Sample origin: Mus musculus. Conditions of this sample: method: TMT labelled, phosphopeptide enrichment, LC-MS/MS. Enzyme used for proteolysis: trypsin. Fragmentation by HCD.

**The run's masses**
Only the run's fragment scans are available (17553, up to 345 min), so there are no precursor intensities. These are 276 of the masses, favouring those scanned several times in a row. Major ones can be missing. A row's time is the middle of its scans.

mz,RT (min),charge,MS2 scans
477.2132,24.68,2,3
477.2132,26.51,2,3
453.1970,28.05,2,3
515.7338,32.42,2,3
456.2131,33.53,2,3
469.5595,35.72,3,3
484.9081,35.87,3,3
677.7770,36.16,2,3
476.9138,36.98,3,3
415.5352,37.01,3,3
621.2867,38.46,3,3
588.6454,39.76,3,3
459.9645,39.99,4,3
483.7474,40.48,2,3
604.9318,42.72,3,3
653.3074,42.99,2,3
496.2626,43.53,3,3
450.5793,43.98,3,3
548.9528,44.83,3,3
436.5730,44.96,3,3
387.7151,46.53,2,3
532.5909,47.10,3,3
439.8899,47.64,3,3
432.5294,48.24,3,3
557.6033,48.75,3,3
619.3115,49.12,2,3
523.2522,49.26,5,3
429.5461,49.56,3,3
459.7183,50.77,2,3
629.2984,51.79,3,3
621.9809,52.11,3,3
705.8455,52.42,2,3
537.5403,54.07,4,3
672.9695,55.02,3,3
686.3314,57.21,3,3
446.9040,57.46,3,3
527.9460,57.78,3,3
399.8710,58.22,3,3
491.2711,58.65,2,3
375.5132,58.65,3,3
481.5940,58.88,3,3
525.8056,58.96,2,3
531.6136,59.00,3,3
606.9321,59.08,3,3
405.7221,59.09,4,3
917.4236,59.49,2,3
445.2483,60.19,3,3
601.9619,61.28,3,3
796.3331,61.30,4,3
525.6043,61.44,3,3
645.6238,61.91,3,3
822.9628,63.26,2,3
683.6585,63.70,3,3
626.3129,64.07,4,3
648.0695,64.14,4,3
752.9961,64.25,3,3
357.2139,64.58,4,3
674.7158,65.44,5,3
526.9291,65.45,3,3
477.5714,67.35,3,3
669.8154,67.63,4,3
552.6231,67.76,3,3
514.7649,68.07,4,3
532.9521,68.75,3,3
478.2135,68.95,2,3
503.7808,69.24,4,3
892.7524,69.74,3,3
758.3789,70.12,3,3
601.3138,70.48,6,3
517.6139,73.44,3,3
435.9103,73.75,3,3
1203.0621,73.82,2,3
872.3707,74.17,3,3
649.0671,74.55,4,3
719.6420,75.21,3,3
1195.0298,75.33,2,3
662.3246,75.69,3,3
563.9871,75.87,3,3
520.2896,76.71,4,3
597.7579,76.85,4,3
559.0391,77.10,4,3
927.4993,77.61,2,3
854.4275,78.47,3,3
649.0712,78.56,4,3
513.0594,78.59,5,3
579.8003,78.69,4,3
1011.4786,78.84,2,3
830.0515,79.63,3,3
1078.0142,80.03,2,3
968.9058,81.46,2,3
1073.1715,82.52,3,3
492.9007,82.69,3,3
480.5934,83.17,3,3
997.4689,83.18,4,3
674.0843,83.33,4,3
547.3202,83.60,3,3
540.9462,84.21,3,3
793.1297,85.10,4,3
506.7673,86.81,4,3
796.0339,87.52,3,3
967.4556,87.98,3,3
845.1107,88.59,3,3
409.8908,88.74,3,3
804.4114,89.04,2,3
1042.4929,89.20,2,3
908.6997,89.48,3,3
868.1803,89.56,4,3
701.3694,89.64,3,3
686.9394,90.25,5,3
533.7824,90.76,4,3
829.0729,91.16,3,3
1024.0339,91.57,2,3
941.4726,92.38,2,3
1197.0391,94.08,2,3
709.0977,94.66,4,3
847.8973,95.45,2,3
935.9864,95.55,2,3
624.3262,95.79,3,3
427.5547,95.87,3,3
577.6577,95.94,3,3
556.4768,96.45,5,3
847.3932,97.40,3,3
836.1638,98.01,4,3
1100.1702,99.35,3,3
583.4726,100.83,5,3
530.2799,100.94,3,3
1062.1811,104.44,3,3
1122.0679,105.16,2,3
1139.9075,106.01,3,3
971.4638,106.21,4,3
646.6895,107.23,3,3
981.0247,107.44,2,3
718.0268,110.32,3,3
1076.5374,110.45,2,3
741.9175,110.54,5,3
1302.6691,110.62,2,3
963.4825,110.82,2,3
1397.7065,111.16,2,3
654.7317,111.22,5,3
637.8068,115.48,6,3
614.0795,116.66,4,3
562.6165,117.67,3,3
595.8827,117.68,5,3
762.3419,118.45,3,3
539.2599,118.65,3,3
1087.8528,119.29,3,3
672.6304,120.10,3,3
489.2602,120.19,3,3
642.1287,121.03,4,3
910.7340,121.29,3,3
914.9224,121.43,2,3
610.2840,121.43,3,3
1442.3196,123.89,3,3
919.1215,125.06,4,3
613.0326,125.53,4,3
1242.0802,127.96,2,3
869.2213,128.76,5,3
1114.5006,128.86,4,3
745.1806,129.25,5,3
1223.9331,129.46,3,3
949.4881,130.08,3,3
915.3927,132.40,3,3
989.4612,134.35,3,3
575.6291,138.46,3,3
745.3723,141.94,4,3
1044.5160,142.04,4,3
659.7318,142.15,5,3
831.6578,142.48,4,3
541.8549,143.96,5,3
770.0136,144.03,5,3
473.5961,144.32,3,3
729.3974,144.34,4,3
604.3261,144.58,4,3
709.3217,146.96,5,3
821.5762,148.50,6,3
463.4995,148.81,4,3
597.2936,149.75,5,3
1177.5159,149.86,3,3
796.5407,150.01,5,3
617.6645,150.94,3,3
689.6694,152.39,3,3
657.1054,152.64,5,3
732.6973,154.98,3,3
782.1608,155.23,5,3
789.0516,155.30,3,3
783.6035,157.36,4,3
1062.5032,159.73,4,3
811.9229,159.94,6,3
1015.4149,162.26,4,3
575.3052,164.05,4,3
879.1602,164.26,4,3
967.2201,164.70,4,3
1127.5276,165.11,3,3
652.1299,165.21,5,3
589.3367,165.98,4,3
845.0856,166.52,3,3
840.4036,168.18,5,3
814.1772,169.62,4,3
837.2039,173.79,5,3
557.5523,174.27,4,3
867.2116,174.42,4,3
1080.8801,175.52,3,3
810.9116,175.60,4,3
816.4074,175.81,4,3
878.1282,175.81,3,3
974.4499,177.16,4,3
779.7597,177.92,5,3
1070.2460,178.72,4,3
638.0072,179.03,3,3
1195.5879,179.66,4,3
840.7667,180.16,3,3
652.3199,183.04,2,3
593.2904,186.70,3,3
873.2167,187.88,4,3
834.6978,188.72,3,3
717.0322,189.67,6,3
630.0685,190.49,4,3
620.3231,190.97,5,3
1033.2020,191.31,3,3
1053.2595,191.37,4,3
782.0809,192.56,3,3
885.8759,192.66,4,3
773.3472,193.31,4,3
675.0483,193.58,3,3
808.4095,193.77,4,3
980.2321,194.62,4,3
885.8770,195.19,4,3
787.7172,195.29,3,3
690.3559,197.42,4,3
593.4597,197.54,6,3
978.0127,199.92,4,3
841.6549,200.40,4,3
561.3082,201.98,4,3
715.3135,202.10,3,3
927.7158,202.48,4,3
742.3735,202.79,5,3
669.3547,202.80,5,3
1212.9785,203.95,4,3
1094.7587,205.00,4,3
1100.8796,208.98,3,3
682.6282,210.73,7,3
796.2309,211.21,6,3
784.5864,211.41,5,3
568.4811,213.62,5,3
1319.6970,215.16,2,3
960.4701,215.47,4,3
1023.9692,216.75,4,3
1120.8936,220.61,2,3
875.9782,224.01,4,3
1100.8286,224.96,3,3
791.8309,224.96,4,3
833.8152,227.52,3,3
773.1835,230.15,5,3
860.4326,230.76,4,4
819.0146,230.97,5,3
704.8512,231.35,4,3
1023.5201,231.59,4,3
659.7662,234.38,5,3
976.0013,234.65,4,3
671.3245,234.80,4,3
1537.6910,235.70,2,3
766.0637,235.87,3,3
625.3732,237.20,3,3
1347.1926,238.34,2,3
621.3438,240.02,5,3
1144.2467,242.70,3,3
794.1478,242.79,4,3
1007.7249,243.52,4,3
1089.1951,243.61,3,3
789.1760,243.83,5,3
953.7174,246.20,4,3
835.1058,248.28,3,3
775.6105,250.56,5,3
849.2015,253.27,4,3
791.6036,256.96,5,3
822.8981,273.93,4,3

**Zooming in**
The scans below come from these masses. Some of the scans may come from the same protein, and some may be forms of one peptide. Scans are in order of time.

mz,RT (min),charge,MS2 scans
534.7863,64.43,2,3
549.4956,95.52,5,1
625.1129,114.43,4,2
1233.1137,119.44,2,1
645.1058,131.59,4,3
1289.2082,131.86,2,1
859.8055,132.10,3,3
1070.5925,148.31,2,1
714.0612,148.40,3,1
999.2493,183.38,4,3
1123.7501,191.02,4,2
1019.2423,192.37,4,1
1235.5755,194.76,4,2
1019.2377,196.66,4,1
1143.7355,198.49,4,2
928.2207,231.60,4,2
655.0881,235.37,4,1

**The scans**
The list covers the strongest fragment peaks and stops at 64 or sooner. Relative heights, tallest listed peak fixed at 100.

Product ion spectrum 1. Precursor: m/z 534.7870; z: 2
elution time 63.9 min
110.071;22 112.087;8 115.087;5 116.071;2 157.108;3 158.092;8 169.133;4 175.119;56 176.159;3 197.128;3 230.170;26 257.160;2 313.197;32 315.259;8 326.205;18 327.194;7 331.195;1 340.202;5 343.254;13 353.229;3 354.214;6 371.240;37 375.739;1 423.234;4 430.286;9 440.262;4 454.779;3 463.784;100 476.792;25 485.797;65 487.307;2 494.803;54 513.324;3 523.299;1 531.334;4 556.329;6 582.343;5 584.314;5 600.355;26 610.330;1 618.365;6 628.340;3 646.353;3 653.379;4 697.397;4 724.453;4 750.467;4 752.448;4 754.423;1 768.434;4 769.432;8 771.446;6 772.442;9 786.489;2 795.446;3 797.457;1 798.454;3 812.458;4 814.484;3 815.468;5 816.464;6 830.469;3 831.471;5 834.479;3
Assignment: [TMT6plex]-LSTS[Phospho]PVR
Confidence in the match: 98%
Protein: Band 4.1-like protein 3 (Epb41l3, Q9WV92)
What each peak is:
485.797	parent-H3PO4++
175.119	y1+
371.240	y3+
600.355	b4-H3PO4+
230.170	cleaved tag
343.254	b1+
430.286	b2+
158.092	y1-NH3+
315.259	a1+
112.087	immonium R-NH3
354.214	y3-NH3+
531.334	b3+
440.262	y4-H3PO4+
628.340	y6-H3PO4+
513.324	b3-H2O+
157.108	y1-H2O+
353.229	y3-H2O+
257.160	y2-NH3+

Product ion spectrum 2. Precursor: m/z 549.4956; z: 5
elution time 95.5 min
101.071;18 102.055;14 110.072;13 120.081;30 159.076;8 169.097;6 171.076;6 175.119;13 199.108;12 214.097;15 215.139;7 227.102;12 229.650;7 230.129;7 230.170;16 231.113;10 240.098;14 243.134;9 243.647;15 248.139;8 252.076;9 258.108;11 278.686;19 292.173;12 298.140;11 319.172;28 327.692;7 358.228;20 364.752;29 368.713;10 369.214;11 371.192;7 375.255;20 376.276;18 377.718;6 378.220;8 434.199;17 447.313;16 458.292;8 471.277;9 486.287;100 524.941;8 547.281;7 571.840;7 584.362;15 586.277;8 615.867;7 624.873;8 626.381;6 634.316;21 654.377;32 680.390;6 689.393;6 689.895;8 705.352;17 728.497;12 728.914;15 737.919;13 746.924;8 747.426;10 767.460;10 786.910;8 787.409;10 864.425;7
Assignment: [TMT6plex]-QQPALEQFPEAAAHST[Phospho]PVK[TMT6plex]R
Confidence in the match: 70%
Close rivals: [TMT6plex]-QQPALEQFPEAAAHS[Phospho]TPVK[TMT6plex]R (20%)
Protein: Band 4.1-like protein 3 (Epb41l3, Q9WV92)
What each peak is, taking the likeliest candidate:
486.287	b2+
654.377	b4+
120.081	immonium F
364.752	y4++
358.228	b1+
101.071	immonium Q
230.170	cleaved tag
102.055	immonium E
110.072	immonium H
175.119	y1+
737.919	y12-H3PO4++
728.497	y4+
298.140	int PEA
787.409	y12++ isotope
767.460	b5+
524.941	y12+++
786.910	y12++
689.895	y11-H3PO4++ isotope
624.873	y10-H3PO4++
458.292	a2+
371.192	int LEQ
689.393	y11-H3PO4++
626.381	a4+

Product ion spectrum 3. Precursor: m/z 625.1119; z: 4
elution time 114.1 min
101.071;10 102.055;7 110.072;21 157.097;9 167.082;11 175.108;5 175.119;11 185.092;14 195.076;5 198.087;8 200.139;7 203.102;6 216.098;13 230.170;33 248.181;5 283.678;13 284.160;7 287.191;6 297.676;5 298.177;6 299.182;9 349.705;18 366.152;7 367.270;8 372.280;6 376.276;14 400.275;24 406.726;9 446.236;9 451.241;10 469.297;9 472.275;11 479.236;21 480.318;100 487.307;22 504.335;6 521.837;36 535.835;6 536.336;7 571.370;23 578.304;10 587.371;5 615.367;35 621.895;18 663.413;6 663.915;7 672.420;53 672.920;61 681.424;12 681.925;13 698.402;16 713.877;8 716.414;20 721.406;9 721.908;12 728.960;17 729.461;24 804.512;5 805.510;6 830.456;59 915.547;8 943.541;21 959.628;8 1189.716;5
Assignment: [TMT6plex]-GISQTNLITTVT[Phospho]PEK[TMT6plex]K[TMT6plex]
Confidence in the match: 99%
Protein: Band 4.1-like protein 3 (Epb41l3, Q9WV92)
What each peak is:
480.318	y4++
672.920	y8-H3PO4++ isotope
830.456	b6+
672.420	y8-H3PO4++
521.837	y5-H3PO4++
615.367	b4+
230.170	cleaved tag
400.275	b2+
729.461	y9-H3PO4++ isotope
571.370	y6-H3PO4++
487.307	b3+
943.541	b7+
716.414	b5+
621.895	y7-H3PO4++
728.960	y9-H3PO4++
698.402	b5-H2O+
185.092	int TT-H2O
376.276	y1+
216.098	int SQ
721.908	y8++ isotope
101.071	immonium Q
469.297	b3-H2O+
721.406	y8++
959.628	y4+
367.270	y2++
198.087	int SQ-H2O
915.547	a7+
102.055	immonium E
203.102	int TT
372.280	a2+
287.191	b1+
587.371	a4+
175.108	int TT-CO

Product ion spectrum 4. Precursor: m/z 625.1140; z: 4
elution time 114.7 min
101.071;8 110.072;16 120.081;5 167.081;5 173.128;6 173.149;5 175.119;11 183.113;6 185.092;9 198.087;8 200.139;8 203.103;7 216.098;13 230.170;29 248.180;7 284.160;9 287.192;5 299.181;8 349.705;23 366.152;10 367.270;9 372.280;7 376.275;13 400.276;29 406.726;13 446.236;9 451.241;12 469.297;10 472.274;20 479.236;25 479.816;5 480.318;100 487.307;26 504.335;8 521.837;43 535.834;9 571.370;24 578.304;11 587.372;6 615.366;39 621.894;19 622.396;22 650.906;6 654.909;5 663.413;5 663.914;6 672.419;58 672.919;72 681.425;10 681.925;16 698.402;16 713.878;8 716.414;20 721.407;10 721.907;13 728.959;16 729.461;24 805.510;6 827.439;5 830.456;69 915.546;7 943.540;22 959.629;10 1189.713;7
The same precursor as scan 3. Recurring here: scan 3's b5+, b6+, b7+, y1+, y2++, y4+, y4++ and y8++.
Assignment: [TMT6plex]-GISQTNLITTVT[Phospho]PEK[TMT6plex]K[TMT6plex]
Confidence in the match: 99%
Protein: Band 4.1-like protein 3 (Epb41l3, Q9WV92)
What each peak is:
480.318	y4++
672.919	y8-H3PO4++ isotope
830.456	b6+
672.419	y8-H3PO4++
521.837	y5-H3PO4++
615.366	b4+
230.170	cleaved tag
400.276	b2+
487.307	b3+
571.370	y6-H3PO4++
729.461	y9-H3PO4++ isotope
622.396	y7-H3PO4++ isotope
943.540	b7+
716.414	b5+
621.894	y7-H3PO4++
728.959	y9-H3PO4++
698.402	b5-H2O+
216.098	int SQ
376.275	y1+
721.907	y8++ isotope
721.407	y8++
469.297	b3-H2O+
959.629	y4+
185.092	int TT-H2O
367.270	y2++
101.071	immonium Q
198.087	int SQ-H2O
372.280	a2+
915.546	a7+
203.103	int TT
587.372	a4+
287.192	b1+

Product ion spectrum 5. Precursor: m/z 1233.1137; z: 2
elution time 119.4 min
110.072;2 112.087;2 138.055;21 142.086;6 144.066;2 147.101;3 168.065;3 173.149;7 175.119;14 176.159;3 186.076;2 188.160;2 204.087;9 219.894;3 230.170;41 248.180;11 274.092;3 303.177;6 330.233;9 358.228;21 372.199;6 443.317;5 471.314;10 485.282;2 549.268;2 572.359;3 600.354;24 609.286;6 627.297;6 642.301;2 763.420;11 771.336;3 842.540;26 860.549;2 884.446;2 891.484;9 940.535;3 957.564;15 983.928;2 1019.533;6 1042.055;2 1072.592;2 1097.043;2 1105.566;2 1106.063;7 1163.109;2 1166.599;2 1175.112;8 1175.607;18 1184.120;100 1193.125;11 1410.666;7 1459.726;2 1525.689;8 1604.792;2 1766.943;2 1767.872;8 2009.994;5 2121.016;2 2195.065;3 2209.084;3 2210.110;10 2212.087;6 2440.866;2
Assignment: [TMT6plex]-QLEYQQFEDDK[TMT6plex]LS[Phospho]QR
Confidence in the match: 99%
Protein: Band 4.1-like protein 3 (Epb41l3, Q9WV92)
What each peak is:
1184.120	parent-H3PO4++
230.170	cleaved tag
842.540	y5-H3PO4+
600.354	b3+
358.228	b1+
957.564	y6-H3PO4+
175.119	y1+
763.420	b4+
471.314	b2+
330.233	a1+
891.484	b5+
1525.689	b10+
1767.872	y12-H3PO4+
1410.666	b9+
1019.533	b6+
303.177	y2+
372.199	y3-H3PO4+
2009.994	y14-H3PO4+
443.317	a2+
572.359	a3+
940.535	y5+
112.087	immonium R-NH3
485.282	y4-H3PO4+
1072.592	y7-H3PO4+
1604.792	y11-H3PO4+
884.446	y12-H3PO4++
1166.599	b7+

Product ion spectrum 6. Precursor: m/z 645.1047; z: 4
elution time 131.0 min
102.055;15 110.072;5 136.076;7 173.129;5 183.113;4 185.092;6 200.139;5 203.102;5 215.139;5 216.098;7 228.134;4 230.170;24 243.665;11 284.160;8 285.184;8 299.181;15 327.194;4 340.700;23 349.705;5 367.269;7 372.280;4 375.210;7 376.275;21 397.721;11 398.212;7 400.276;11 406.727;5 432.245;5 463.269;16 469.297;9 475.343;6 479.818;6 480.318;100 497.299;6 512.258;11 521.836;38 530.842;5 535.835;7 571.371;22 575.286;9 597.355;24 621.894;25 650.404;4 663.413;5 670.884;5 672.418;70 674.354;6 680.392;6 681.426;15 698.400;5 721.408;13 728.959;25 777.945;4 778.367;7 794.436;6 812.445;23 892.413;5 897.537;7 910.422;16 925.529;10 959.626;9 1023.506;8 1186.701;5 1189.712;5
Compared with scan 4, this peptide measures about 79.96 Da heavier. The peaks in common include that scan's b2+, y1+, y2++, y4+, y4++ and y8++. Shifted by that mass: that scan's b6+ to 910.422, b7+ to 1023.506.
Assignment: [TMT6plex]-GIS[Phospho]QTNLITTVT[Phospho]PEK[TMT6plex]K[TMT6plex]
Confidence in the match: 98%
Protein: Band 4.1-like protein 3 (Epb41l3, Q9WV92)
What each peak is:
480.318	y4++
672.418	y8-H3PO4++
521.836	y5-H3PO4++
621.894	y7-H3PO4++
728.959	y9-H3PO4++
230.170	cleaved tag
597.355	b4-H3PO4+
812.445	b6-H3PO4+
571.371	y6-H3PO4++
376.275	y1+
910.422	b6+
102.055	immonium E
721.408	y8++
400.276	b2+
925.529	b7-H3PO4+
959.626	y4+
469.297	b3-H3PO4+
1023.506	b7+
367.269	y2++
778.367	b5-H2O+
216.098	int TN
185.092	int TT-H2O
200.139	int NL-CO
670.884	y7++
698.400	b5-H3PO4+
892.413	b6-H2O+
203.102	int TT
215.139	int IT
777.945	y9++
372.280	a2+
228.134	int NL

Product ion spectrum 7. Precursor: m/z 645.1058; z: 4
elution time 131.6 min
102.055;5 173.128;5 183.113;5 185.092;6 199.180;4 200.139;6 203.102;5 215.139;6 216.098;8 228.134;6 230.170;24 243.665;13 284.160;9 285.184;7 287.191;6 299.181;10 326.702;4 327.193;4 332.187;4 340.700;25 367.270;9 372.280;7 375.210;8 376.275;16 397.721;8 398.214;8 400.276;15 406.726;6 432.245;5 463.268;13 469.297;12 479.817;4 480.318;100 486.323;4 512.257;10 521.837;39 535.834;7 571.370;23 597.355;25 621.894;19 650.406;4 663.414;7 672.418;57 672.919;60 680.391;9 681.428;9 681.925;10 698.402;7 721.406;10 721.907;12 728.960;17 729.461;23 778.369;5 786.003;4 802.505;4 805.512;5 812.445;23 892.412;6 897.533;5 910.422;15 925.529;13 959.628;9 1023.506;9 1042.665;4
The same precursor as scan 6. Recurring here: scan 6's b2+, b6+, b7+, y1+, y2++, y4+, y4++ and y8++.
Assignment: [TMT6plex]-GIS[Phospho]QTNLITTVT[Phospho]PEK[TMT6plex]K[TMT6plex]
Confidence in the match: 99%
Protein: Band 4.1-like protein 3 (Epb41l3, Q9WV92)
What each peak is:
480.318	y4++
672.919	y8-H3PO4++ isotope
672.418	y8-H3PO4++
521.837	y5-H3PO4++
597.355	b4-H3PO4+
230.170	cleaved tag
571.370	y6-H3PO4++
812.445	b6-H3PO4+
729.461	y9-H3PO4++ isotope
621.894	y7-H3PO4++
728.960	y9-H3PO4++
376.275	y1+
400.276	b2+
910.422	b6+
925.529	b7-H3PO4+
721.907	y8++ isotope
469.297	b3-H3PO4+
721.406	y8++
1023.506	b7+
367.270	y2++
959.628	y4+
216.098	int TN
698.402	b5-H3PO4+
372.280	a2+
185.092	int TT-H2O
892.412	b6-H2O+
228.134	int NL
215.139	int IT
287.191	b1+
200.139	int NL-CO
203.102	int TT
778.369	b5-H2O+
102.055	immonium E
1042.665	y5-H3PO4+

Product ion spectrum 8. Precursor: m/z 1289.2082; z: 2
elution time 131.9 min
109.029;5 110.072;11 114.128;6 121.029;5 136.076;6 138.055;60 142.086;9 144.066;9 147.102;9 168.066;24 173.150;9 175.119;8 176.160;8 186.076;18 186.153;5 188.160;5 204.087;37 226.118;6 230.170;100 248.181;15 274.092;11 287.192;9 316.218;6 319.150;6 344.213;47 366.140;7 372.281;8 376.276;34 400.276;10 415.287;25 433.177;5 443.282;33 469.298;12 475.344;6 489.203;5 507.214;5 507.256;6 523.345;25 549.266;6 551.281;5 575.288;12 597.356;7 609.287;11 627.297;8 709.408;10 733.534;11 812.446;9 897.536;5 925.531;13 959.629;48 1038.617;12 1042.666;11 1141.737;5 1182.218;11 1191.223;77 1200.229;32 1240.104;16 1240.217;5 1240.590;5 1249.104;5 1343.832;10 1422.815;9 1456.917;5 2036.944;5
The same neutral mass as scan 7, in a different charge state and at about the same time. Recurring here: that scan's b1+, b2+, y1+ and y4+.
Assignment: [TMT6plex]-GIS[Phospho]QTNLITTVT[Phospho]PEK[TMT6plex]K[TMT6plex]
Confidence in the match: 85%
Close rivals: [TMT6plex]-GISQT[Phospho]NLITTVT[Phospho]PEK[TMT6plex]K[TMT6plex] (10%)
Protein: Band 4.1-like protein 3 (Epb41l3, Q9WV92)
What each peak is, taking the likeliest candidate:
230.170	cleaved tag
959.629	y4+
376.276	y1+
925.531	b7-H3PO4+
1038.617	b8-H3PO4+
469.298	b3-H3PO4+
733.534	y2+
1042.666	y5-H3PO4+
1343.832	y8-H3PO4+
400.276	b2+
287.192	b1+
812.446	b6-H3PO4+
372.281	a2+
597.356	b4-H3PO4+
549.266	b3-H2O+
1141.737	y6-H3PO4+
1456.917	y9-H3PO4+
1240.217	parent-H3PO4++

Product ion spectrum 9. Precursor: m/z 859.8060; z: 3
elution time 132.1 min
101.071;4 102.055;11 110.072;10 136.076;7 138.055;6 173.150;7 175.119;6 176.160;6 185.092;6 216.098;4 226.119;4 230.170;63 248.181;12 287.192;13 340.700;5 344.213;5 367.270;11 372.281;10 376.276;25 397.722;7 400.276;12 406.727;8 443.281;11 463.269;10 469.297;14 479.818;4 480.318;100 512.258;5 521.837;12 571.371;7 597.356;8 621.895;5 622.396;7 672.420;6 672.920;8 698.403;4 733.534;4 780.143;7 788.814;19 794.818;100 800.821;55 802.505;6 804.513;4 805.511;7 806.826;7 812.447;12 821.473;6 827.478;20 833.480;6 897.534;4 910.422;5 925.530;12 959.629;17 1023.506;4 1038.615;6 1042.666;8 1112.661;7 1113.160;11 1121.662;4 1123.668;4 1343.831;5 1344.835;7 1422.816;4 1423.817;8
The same neutral mass as scan 7, at another charge. Recurring here: that scan's b1+, b2+, b6+, b7+, y1+, y2++, y4+ and y4++.
Assignment: [TMT6plex]-GIS[Phospho]QTNLITTVT[Phospho]PEK[TMT6plex]K[TMT6plex]
Confidence in the match: 85%
Close rivals: [TMT6plex]-GISQT[Phospho]NLITTVT[Phospho]PEK[TMT6plex]K[TMT6plex] (10%)
Protein: Band 4.1-like protein 3 (Epb41l3, Q9WV92)
What each peak is, taking the likeliest candidate:
480.318	y4++
230.170	cleaved tag
376.276	y1+
959.629	y4+
469.297	b3-H3PO4+
287.192	b1+
812.447	b6-H3PO4+
925.530	b7-H3PO4+
400.276	b2+
521.837	y5-H3PO4++
367.270	y2++
102.055	immonium E
372.281	a2+
1042.666	y5-H3PO4+
597.356	b4-H3PO4+
672.920	y8-H3PO4++ isotope
571.371	y6-H3PO4++
1344.835	y8-H3PO4+ isotope
622.396	y7-H3PO4++ isotope
1038.615	b8-H3PO4+
672.420	y8-H3PO4++
1343.831	y8-H3PO4+
621.895	y7-H3PO4++
910.422	b6+
733.534	y2+
101.071	immonium Q
698.403	b5-H3PO4+
1023.506	b7+

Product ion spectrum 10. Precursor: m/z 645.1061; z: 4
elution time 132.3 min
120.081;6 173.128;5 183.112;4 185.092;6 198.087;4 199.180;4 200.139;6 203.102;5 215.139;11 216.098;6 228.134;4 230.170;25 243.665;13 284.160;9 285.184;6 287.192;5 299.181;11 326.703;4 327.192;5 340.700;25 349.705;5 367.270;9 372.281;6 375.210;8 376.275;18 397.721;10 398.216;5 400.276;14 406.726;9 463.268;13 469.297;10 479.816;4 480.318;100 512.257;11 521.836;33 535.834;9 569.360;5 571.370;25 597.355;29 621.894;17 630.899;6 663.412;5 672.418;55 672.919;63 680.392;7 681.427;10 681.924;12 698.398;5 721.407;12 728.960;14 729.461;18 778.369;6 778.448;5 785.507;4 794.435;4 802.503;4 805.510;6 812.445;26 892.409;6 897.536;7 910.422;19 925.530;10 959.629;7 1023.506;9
The same neutral mass as scan 9, at another charge and at about the same time. Shared peaks include scan 9's b1+, b2+, b6+, b7+, y1+, y2++, y4+ and y4++.
Assignment: [TMT6plex]-GIS[Phospho]QTNLITTVT[Phospho]PEK[TMT6plex]K[TMT6plex]
Confidence in the match: 99%
Protein: Band 4.1-like protein 3 (Epb41l3, Q9WV92)
What each peak is:
480.318	y4++
672.919	y8-H3PO4++ isotope
672.418	y8-H3PO4++
521.836	y5-H3PO4++
597.355	b4-H3PO4+
812.445	b6-H3PO4+
230.170	cleaved tag
571.370	y6-H3PO4++
910.422	b6+
729.461	y9-H3PO4++ isotope
376.275	y1+
621.894	y7-H3PO4++
728.960	y9-H3PO4++
400.276	b2+
721.407	y8++
215.139	int IT
469.297	b3-H3PO4+
925.530	b7-H3PO4+
367.270	y2++
1023.506	b7+
959.629	y4+
778.369	b5-H2O+
892.409	b6-H2O+
216.098	int TN
372.281	a2+
185.092	int TT-H2O
200.139	int NL-CO
698.398	b5-H3PO4+
203.102	int TT
287.192	b1+
785.507	y10-H3PO4++
228.134	int NL
198.087	int TN-H2O

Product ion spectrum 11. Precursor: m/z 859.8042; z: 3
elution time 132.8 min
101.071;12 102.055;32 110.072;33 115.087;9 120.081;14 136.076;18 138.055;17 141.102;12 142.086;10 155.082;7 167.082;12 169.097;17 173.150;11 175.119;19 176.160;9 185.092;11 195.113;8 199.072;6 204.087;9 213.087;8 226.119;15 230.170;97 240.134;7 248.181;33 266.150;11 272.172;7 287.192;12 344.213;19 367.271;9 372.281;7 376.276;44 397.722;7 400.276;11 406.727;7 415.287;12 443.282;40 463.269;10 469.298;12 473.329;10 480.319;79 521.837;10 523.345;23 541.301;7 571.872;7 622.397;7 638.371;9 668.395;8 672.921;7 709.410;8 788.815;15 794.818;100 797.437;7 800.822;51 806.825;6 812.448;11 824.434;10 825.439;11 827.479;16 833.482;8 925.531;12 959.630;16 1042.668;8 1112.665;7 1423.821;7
The same neutral mass as scan 6, at another charge, but 2 min later. The peaks in common include that scan's b2+, y1+, y2++, y4+ and y4++.
Assignment: [TMT6plex]-GIS[Phospho]QTNLITTVT[Phospho]PEK[TMT6plex]K[TMT6plex]
Confidence in the match: 75%
Close rivals: [TMT6plex]-GISQT[Phospho]NLITTVT[Phospho]PEK[TMT6plex]K[TMT6plex] (20%)
Protein: Band 4.1-like protein 3 (Epb41l3, Q9WV92)
What each peak is, taking the likeliest candidate:
230.170	cleaved tag
480.319	y4++
376.276	y1+
102.055	immonium E
959.630	y4+
925.531	b7-H3PO4+
469.298	b3-H3PO4+
101.071	immonium Q
287.192	b1+
812.448	b6-H3PO4+
400.276	b2+
521.837	y5-H3PO4++
367.271	y2++
1042.668	y5-H3PO4+
372.281	a2+

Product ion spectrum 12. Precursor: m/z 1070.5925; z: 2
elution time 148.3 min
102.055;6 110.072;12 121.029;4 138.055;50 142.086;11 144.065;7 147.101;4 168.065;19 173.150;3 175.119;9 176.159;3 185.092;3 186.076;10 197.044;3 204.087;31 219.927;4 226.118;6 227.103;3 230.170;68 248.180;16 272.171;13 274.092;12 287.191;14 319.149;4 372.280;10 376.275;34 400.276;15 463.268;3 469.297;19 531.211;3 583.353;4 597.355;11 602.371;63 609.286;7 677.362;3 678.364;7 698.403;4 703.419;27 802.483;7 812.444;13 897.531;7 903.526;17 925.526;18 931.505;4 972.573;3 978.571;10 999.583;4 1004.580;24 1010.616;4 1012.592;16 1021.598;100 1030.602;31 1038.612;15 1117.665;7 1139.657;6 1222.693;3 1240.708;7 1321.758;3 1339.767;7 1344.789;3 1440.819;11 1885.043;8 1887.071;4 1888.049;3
Relative to scan 3, this peptide measures about 357.25 Da lighter. Shared peaks include that scan's b1+, b2+ and y1+. Shifted by that mass: scan 3's y4+ to 602.371 (y3+ here).
Assignment: [TMT6plex]-GIS[Phospho]QTNLITTVTPEK[TMT6plex]
Confidence in the match: 95%
Close rivals: [TMT6plex]-GISQT[Phospho]NLITTVTPEK[TMT6plex] (5%)
Protein: Band 4.1-like protein 3 (Epb41l3, Q9WV92)
What each peak is, taking the likeliest candidate:
1021.598	parent-H3PO4++
230.170	cleaved tag
602.371	y3+
376.275	y1+
703.419	y4+
1004.580	y7+
469.297	b3-H3PO4+
925.526	b7-H3PO4+
903.526	y6+
400.276	b2+
1038.612	b8-H3PO4+
287.191	b1+
812.444	b6-H3PO4+
1440.819	b12-H3PO4+
597.355	b4-H3PO4+
372.280	a2+
802.483	y5+
1339.767	b11-H3PO4+
1117.665	y8+
1240.708	b10-H3PO4+
102.055	immonium E
1139.657	b9-H3PO4+
698.403	b5-H3PO4+
227.103	int PE
1344.789	y10+

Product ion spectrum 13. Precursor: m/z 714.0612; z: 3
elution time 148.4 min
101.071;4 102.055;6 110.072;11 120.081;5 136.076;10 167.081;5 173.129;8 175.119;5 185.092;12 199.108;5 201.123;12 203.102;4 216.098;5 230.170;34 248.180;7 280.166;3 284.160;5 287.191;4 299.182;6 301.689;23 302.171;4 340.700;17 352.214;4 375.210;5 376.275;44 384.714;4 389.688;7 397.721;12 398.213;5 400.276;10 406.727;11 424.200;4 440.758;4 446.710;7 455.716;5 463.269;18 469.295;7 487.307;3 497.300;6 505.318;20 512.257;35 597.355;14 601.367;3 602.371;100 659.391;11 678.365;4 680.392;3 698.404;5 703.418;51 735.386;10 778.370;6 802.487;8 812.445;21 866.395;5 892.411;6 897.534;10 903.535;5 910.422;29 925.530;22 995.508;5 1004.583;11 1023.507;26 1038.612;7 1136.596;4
Same neutral mass as scan 12, at another charge and at about the same time. The peaks in common include scan 12's b1+, b2+, y1+, y3+, y4+, y5+, y6+ and y7+.
Assignment: [TMT6plex]-GIS[Phospho]QTNLITTVTPEK[TMT6plex]
Confidence in the match: 99%
Protein: Band 4.1-like protein 3 (Epb41l3, Q9WV92)
What each peak is:
602.371	y3+
703.418	y4+
376.275	y1+
230.170	cleaved tag
910.422	b6+
1023.507	b7+
301.689	y3++
925.530	b7-H3PO4+
812.445	b6-H3PO4+
505.318	y2+
597.355	b4-H3PO4+
201.123	int TV
185.092	int TT-H2O
1004.583	y7+
400.276	b2+
802.487	y5+
173.129	int TV-CO
1038.612	b8-H3PO4+
469.295	b3-H3PO4+
892.411	b6-H2O+
778.370	b5-H2O+
102.055	immonium E
903.535	y6+
199.108	int TP
284.160	int TTV-H2O
995.508	a7+
216.098	int TN
698.404	b5-H3PO4+
352.214	y4++
302.171	int TTV
287.191	b1+
1136.596	b8+
101.071	immonium Q
203.102	int TT
487.307	y2-H2O+

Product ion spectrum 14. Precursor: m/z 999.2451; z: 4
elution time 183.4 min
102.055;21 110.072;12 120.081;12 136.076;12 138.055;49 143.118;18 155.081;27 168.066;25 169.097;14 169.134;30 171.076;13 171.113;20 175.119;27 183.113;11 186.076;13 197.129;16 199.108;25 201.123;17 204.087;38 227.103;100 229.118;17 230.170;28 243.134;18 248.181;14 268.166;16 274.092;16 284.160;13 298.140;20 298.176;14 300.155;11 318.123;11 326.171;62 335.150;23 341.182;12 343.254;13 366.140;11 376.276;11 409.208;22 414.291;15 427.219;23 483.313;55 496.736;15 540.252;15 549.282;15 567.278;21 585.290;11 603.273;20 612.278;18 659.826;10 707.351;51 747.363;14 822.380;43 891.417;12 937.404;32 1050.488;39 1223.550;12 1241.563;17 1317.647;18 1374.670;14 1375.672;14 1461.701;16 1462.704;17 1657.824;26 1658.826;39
Assignment: [TMT6plex]-LAS[Phospho]PSGSTSSGLEVVAPEVTSAPVSGPGILDDSATIC[Carbamidomethyl]R
Confidence in the match: 90%
Protein: Transcription intermediary factor 1-beta (Trim28, Q62318)
What each peak is:
326.171	int PEV
483.313	b3-H3PO4+
707.351	y6+
1050.488	y9+
1658.826	y34++
937.404	y8+
230.170	cleaved tag
175.119	y1+
1657.824	y16+
335.150	y2+
427.219	int PEVT
102.055	immonium E
298.140	int APE
1317.647	y12+
1462.704	y14+ isotope
1241.563	b11+
1461.701	y14+
268.166	int VAP
414.291	b2+
549.282	y4+
747.363	b5-H2O+
1375.672	y13+ isotope
1374.670	y13+
284.160	int PVS
343.254	b1+
341.182	int PVSG
1223.550	b11-H2O+
891.417	b7-H2O+
585.290	int PEVTSA
318.123	y2-NH3+
300.155	int GLE

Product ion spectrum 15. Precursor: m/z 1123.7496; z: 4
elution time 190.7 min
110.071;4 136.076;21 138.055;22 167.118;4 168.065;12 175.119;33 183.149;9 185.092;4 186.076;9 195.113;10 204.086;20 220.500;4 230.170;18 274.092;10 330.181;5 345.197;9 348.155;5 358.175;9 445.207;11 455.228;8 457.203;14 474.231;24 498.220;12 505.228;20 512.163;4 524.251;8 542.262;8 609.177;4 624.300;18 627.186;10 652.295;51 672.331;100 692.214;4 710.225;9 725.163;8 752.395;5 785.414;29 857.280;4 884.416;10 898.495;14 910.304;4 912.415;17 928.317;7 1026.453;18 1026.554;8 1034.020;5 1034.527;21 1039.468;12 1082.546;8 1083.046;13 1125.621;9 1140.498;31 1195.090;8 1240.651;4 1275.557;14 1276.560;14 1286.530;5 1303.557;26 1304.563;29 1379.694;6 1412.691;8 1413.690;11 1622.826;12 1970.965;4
Assignment: [TMT6plex]-DC[Carbamidomethyl]FPYNNYPDS[Phospho]DDDTEAPPPYSPIGDDVQLLPTPSDR
Confidence in the match: 60%
Close rivals: [TMT6plex]-DC[Carbamidomethyl]FPYNNYPDSDDDT[Phospho]EAPPPYSPIGDDVQLLPTPSDR (35%); [TMT6plex]-DC[Carbamidomethyl]FPYNNYPDSDDDTEAPPPYS[Phospho]PIGDDVQLLPTPSDR (5%)
Protein: Rho GTPase-activating protein 5 (Arhgap5, P97393)
What each peak is, taking the likeliest candidate:
672.331	y6+
652.295	b3+
175.119	y1+
1140.498	b7+
785.414	y7+
1304.563	b8+ isotope
1303.557	b8+
474.231	y4+
136.076	immonium Y
505.228	b2+
230.170	cleaved tag
1026.453	b6+
624.300	a3+
912.415	b5+
1276.560	a8+ isotope
898.495	y8+
457.203	y4-NH3+
1275.557	a8+
1083.046	y20++ isotope
1622.826	y15+
498.220	int PIGDD
1413.690	y13+ isotope
445.207	int PPYS
884.416	a5+
195.113	int PP
345.197	b1+
358.175	int PPY
1125.621	y10+
1082.546	y20++
725.163	int PDS[Phospho]DDD
455.228	int PPPY
1412.691	y13+
542.262	int PPPYS
1026.554	y9+
348.155	int PYS
1034.020	y19++
1286.530	b8-NH3+
1240.651	y11+
185.092	int SP
167.118	int PP-CO

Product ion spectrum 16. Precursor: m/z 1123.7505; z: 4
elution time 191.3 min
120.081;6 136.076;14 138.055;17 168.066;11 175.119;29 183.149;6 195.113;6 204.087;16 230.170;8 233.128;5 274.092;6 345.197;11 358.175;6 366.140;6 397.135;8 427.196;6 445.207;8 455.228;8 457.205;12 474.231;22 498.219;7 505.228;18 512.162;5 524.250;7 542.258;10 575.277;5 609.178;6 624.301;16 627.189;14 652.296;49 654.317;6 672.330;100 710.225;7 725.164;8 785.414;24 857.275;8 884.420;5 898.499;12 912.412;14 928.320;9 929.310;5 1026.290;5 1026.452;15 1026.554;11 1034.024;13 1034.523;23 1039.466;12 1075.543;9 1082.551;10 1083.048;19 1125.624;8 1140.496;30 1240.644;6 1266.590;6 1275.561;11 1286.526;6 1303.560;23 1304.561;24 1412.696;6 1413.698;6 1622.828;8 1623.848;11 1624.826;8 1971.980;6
Assignment: [TMT6plex]-DC[Carbamidomethyl]FPYNNYPDS[Phospho]DDDTEAPPPYSPIGDDVQLLPTPSDR
Confidence in the match: 60%
Close rivals: [TMT6plex]-DC[Carbamidomethyl]FPYNNYPDSDDDT[Phospho]EAPPPYSPIGDDVQLLPTPSDR (35%)
Protein: Rho GTPase-activating protein 5 (Arhgap5, P97393)
What each peak is, taking the likeliest candidate:
672.330	y6+
652.296	b3+
1140.496	b7+
175.119	y1+
785.414	y7+
1304.561	b8+ isotope
1303.560	b8+
1034.523	y19++ isotope
474.231	y4+
1083.048	y20++ isotope
505.228	b2+
624.301	a3+
1026.452	b6+
136.076	immonium Y
912.412	b5+
1034.024	y19++
898.499	y8+
457.205	y4-NH3+
1275.561	a8+
1026.554	y9+
345.197	b1+
1082.551	y20++
542.258	int PPPYS
455.228	int PPPY
1622.828	y15+
1125.624	y10+
445.207	int PPYS
725.164	int PDS[Phospho]DDD
230.170	cleaved tag
498.219	int PIGDD
1413.698	y13+ isotope
195.113	int PP
358.175	int PPY
654.317	y6-H2O+
1412.696	y13+
1240.644	y11+
120.081	immonium F
1286.526	b8-NH3+
884.420	a5+
575.277	y5+

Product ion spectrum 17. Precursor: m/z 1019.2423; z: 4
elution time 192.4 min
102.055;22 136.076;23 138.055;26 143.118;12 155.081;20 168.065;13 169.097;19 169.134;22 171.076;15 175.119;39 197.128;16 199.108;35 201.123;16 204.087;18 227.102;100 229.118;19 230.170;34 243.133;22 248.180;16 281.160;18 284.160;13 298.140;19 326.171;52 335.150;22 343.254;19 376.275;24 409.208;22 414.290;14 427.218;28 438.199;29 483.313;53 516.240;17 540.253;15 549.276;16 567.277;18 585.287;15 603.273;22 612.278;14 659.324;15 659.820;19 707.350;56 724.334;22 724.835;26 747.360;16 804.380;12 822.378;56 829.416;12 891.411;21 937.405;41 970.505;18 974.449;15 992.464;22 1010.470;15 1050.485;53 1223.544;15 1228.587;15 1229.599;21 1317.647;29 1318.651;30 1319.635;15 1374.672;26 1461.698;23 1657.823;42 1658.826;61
Against scan 14, this peptide measures about 79.99 Da heavier. Recurring here: that scan's y4+, y6+, y8+, y9+, y12+, y13+, y14+ and y16+.
Assignment: [TMT6plex]-LAS[Phospho]PS[Phospho]GSTSSGLEVVAPEVTSAPVSGPGILDDSATIC[Carbamidomethyl]R
Confidence in the match: 90%
Protein: Transcription intermediary factor 1-beta (Trim28, Q62318)
What each peak is:
1658.826	y16+ isotope
822.378	y7+
707.350	y6+
1050.485	y9+
483.313	b3-H3PO4+
326.171	int PEV
1657.823	y16+
937.405	y8+
175.119	y1+
230.170	cleaved tag
1318.651	y12+ isotope
1317.647	y12+
427.218	int PEVT
1374.672	y13+
1461.698	y14+
335.150	y2+
992.464	b8-H3PO4+
102.055	immonium E
891.411	b7-H3PO4+
298.140	int APE
343.254	b1+
549.276	y4+
747.360	b5-H3PO4+
585.287	int PEVTSA
659.324	y12++
1223.544	b11-H3PO4+
414.290	b2+
284.160	int PVS
829.416	y16++
804.380	b6-H3PO4+

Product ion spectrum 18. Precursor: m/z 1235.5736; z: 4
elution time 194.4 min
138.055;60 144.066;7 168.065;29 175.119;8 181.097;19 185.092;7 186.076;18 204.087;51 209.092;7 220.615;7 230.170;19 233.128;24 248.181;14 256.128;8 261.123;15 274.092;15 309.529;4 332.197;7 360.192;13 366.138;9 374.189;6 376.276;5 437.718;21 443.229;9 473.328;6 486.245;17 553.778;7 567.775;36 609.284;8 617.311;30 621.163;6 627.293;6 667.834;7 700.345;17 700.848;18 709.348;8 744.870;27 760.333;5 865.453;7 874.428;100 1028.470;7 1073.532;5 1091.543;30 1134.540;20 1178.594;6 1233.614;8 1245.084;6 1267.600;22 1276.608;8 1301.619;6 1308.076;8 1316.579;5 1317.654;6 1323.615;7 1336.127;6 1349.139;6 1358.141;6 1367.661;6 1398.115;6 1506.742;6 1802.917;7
Assignment: no confident match

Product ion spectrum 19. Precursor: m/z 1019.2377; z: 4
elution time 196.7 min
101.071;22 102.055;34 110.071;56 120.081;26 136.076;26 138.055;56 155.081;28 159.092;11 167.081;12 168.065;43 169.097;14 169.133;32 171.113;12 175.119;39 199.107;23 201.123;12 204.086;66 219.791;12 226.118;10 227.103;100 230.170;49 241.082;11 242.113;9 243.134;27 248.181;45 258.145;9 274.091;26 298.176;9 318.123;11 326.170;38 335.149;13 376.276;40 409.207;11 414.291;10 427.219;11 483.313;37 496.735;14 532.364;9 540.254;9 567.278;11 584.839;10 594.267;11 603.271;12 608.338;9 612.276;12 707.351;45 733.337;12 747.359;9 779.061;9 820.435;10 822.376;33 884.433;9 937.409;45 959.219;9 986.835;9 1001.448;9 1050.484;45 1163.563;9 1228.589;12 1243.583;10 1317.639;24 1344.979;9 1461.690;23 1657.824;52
The same precursor as scan 17, but 4 min later. The peaks in common include scan 17's y2+, y6+, y7+, y8+, y9+, y12+, y14+ and y16+.
Assignment: [TMT6plex]-LAS[Phospho]PS[Phospho]GSTSSGLEVVAPEVTSAPVSGPGILDDSATIC[Carbamidomethyl]R
Confidence in the match: 55%
Close rivals: [TMT6plex]-LAS[Phospho]PSGS[Phospho]TSSGLEVVAPEVTSAPVSGPGILDDSATIC[Carbamidomethyl]R (25%); [TMT6plex]-LAS[Phospho]PSGST[Phospho]SSGLEVVAPEVTSAPVSGPGILDDSATIC[Carbamidomethyl]R (10%)
Protein: Transcription intermediary factor 1-beta (Trim28, Q62318)
What each peak is, taking the likeliest candidate:
1657.824	y16+
230.170	cleaved tag
1050.484	y9+
707.351	y6+
937.409	y8+
175.119	y1+
326.170	int PEV
483.313	b3-H3PO4+
102.055	immonium E
822.376	y7+
1317.639	y12+
1461.690	y14+
335.149	y2+
318.123	y2-NH3+
427.219	int PEVT
414.291	b2+
242.113	int SGP
747.359	b5-H3PO4+
258.145	int SGL
1163.563	y10+

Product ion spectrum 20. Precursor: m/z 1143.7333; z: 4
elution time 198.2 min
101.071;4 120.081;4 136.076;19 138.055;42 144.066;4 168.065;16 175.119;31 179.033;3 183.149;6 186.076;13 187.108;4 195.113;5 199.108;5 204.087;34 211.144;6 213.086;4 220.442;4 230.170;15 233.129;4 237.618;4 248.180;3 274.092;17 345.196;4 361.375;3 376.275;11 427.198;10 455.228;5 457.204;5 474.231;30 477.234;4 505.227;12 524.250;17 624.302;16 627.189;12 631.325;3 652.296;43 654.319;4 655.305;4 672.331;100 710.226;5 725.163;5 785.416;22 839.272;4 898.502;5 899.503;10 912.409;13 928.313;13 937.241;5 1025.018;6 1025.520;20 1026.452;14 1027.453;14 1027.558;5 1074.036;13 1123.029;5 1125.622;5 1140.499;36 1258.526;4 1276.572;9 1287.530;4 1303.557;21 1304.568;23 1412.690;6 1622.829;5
Assignment: [TMT6plex]-DC[Carbamidomethyl]FPYNNYPDS[Phospho]DDDTEAPPPYS[Phospho]PIGDDVQLLPTPSDR
Confidence in the match: 50%
Close rivals: [TMT6plex]-DC[Carbamidomethyl]FPYNNYPDSDDDT[Phospho]EAPPPYS[Phospho]PIGDDVQLLPTPSDR (25%); [TMT6plex]-DC[Carbamidomethyl]FPYNNYPDSDDDTEAPPPY[Phospho]S[Phospho]PIGDDVQLLPTPSDR (5%)
Protein: Rho GTPase-activating protein 5 (Arhgap5, P97393)
What each peak is, taking the likeliest candidate:
672.331	y6+
652.296	b3+
1140.499	b7+
175.119	y1+
474.231	y4+
1304.568	b8+ isotope
785.416	y7+
1303.557	b8+
136.076	immonium Y
624.302	a3+
230.170	cleaved tag
1027.453	b6+ isotope
1026.452	b6+
912.409	b5+
505.227	b2+
211.144	int PI
1412.690	y13+
183.149	int PI-CO
1025.018	y19-H3PO4++
199.108	int PT
455.228	int PPPY
725.163	int PDS[Phospho]DDD
1622.829	y15+
457.204	y4-NH3+
1125.622	y10+
898.502	y8+
195.113	int PP
477.234	a2+
120.081	immonium F
213.086	int PD
101.071	immonium Q
654.319	y6-H2O+
237.618	y4++
655.305	y6-NH3+
345.196	b1+

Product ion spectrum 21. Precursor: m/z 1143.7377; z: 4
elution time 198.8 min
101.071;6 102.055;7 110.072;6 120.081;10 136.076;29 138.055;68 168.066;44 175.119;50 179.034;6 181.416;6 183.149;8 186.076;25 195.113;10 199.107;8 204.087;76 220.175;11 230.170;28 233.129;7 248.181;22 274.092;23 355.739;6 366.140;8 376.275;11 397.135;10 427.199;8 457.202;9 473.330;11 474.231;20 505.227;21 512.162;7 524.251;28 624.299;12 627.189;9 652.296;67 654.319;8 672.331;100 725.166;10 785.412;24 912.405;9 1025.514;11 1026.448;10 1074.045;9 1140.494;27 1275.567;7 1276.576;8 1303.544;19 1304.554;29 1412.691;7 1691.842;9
Assignment: [TMT6plex]-DC[Carbamidomethyl]FPYNNYPDS[Phospho]DDDTEAPPPYS[Phospho]PIGDDVQLLPTPSDR
Confidence in the match: 45%
Close rivals: [TMT6plex]-DC[Carbamidomethyl]FPYNNYPDSDDDT[Phospho]EAPPPYS[Phospho]PIGDDVQLLPTPSDR (25%); [TMT6plex]-DC[Carbamidomethyl]FPYNNYPDSDDDTEAPPPY[Phospho]S[Phospho]PIGDDVQLLPTPSDR (10%)
Protein: Rho GTPase-activating protein 5 (Arhgap5, P97393)
What each peak is, taking the likeliest candidate:
672.331	y6+
652.296	b3+
175.119	y1+
1304.554	b8+ isotope
136.076	immonium Y
230.170	cleaved tag
1140.494	b7+
785.412	y7+
505.227	b2+
474.231	y4+
1303.544	b8+
624.299	a3+
1026.448	b6+
725.166	int PDS[Phospho]DDD
120.081	immonium F
195.113	int PP
912.405	b5+
457.202	y4-NH3+
1691.842	y16-H3PO4+
654.319	y6-H2O+
199.107	int PT
1276.576	a8+ isotope
102.055	immonium E
1412.691	y13+
1275.567	a8+
101.071	immonium Q

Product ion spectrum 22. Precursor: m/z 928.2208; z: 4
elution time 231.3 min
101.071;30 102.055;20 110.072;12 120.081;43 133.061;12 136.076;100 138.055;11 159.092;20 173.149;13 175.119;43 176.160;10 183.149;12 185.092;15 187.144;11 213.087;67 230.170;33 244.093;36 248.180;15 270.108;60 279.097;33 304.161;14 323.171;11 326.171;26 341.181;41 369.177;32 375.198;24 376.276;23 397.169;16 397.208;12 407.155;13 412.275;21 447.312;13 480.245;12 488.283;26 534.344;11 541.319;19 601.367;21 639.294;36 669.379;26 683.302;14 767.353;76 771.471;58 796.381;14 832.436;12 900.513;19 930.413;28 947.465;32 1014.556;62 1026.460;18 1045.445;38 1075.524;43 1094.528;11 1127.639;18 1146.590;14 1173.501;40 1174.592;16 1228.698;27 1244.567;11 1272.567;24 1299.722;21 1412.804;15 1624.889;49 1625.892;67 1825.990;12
Assignment: [TMT6plex]-S[Phospho]LEQYDQVPDGVSGTSLPDLATLNEGILLAER
Confidence in the match: 99%
Protein: Epidermal growth factor receptor substrate 15-like 1 (Eps15l1, Q60902)
What each peak is:
136.076	immonium Y
767.353	b4+
1625.892	y15+ isotope
213.087	int PD
1014.556	y9+
270.108	int PDG
771.471	y7+
1624.889	y15+
175.119	y1+
1075.524	b7-H3PO4+
1173.501	b7+
1045.445	b6+
639.294	b3+
244.093	int DQ
230.170	cleaved tag
279.097	int YD
947.465	b6-H3PO4+
369.177	a1+
101.071	immonium Q
930.413	b5+
1228.698	y11+
669.379	b4-H3PO4+
326.171	int LPD
488.283	y4+
375.198	y3+
1272.567	b8+
601.367	y5+
412.275	b2-H3PO4+
1299.722	y12+
102.055	immonium E
541.319	b3-H3PO4+
900.513	y8+
1127.639	y10+
397.169	b1+
1174.592	b8-H3PO4+
185.092	int PD-CO
1412.804	y13+
304.161	y2+
407.155	int QYD
832.436	b5-H3PO4+
397.208	int PDLA
1244.567	a8+

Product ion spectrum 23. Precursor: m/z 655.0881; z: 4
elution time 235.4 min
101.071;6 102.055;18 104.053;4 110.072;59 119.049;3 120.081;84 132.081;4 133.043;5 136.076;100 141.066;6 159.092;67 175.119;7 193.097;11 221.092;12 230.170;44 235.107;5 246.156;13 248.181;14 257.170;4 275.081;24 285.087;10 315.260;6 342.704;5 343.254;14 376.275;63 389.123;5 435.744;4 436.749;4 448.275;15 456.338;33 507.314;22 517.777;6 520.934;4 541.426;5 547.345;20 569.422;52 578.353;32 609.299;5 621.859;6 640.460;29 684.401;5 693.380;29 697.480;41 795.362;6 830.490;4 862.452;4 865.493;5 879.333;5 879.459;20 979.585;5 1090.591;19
Assignment: [TMT6plex]-LLLAGYDDFNC[Carbamidomethyl]NIWDAMK[TMT6plex]
Confidence in the match: 99%
Protein: Guanine nucleotide-binding protein G(I)/G(S)/G(T) subunit beta-2 (Gnb2, P62880)
What each peak is:
136.076	immonium Y
120.081	immonium F
159.092	immonium W
376.275	y1+
569.422	b3+
230.170	cleaved tag
697.480	b5+
456.338	b2+
578.353	y3+
693.380	y4+
640.460	b4+
275.081	int NC[Carbamidomethyl]
507.314	y2+
879.459	y5+
1090.591	b8+
343.254	b1+
221.092	int GY
193.097	int GY-CO
315.260	a1+
389.123	int NC[Carbamidomethyl]N
541.426	a3+
133.043	immonium C(cam)
104.053	immonium M

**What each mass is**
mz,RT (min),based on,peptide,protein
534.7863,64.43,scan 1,[TMT6plex]-LSTS[Phospho]PVR,Epb41l3
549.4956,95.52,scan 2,[TMT6plex]-QQPALEQFPEAAAHST[Phospho]PVK[TMT6plex]R (site uncertain),Epb41l3
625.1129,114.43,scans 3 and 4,[TMT6plex]-GISQTNLITTVT[Phospho]PEK[TMT6plex]K[TMT6plex],Epb41l3
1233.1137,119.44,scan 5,[TMT6plex]-QLEYQQFEDDK[TMT6plex]LS[Phospho]QR,Epb41l3
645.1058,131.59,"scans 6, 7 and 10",[TMT6plex]-GIS[Phospho]QTNLITTVT[Phospho]PEK[TMT6plex]K[TMT6plex],Epb41l3
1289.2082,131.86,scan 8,[TMT6plex]-GIS[Phospho]QTNLITTVT[Phospho]PEK[TMT6plex]K[TMT6plex] (site uncertain),Epb41l3
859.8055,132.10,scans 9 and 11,[TMT6plex]-GIS[Phospho]QTNLITTVT[Phospho]PEK[TMT6plex]K[TMT6plex] (site uncertain),Epb41l3
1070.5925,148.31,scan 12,[TMT6plex]-GIS[Phospho]QTNLITTVTPEK[TMT6plex] (site uncertain),Epb41l3
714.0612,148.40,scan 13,[TMT6plex]-GIS[Phospho]QTNLITTVTPEK[TMT6plex],Epb41l3
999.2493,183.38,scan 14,[TMT6plex]-LAS[Phospho]PSGSTSSGLEVVAPEVTSAPVSGPGILDDSATIC[Carbamidomethyl]R,Trim28
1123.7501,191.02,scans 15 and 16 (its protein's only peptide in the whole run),[TMT6plex]-DC[Carbamidomethyl]FPYNNYPDS[Phospho]DDDTEAPPPYSPIGDDVQLLPTPSDR (site uncertain),Arhgap5 (rests on one peptide)
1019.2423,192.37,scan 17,[TMT6plex]-LAS[Phospho]PS[Phospho]GSTSSGLEVVAPEVTSAPVSGPGILDDSATIC[Carbamidomethyl]R,Trim28
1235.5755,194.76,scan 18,unassigned,-
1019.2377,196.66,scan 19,[TMT6plex]-LAS[Phospho]PS[Phospho]GSTSSGLEVVAPEVTSAPVSGPGILDDSATIC[Carbamidomethyl]R (site uncertain),Trim28
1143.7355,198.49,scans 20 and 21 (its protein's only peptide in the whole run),[TMT6plex]-DC[Carbamidomethyl]FPYNNYPDS[Phospho]DDDTEAPPPYS[Phospho]PIGDDVQLLPTPSDR (site uncertain),Arhgap5 (rests on one peptide)
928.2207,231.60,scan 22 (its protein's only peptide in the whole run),[TMT6plex]-S[Phospho]LEQYDQVPDGVSGTSLPDLATLNEGILLAER,Eps15l1 (rests on one peptide)
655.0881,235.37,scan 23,[TMT6plex]-LLLAGYDDFNC[Carbamidomethyl]NIWDAMK[TMT6plex],Gnb2

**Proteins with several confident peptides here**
- Scans 1, 2, 3, 4, 5, 6, 7, 8, 9, 10, 11, 12 and 13: 5 peptides of Band 4.1-like protein 3 (Epb41l3, Q9WV92). These scans cover residues 49-68, 84-98, 484-499 and 598-604 of its 929 residues.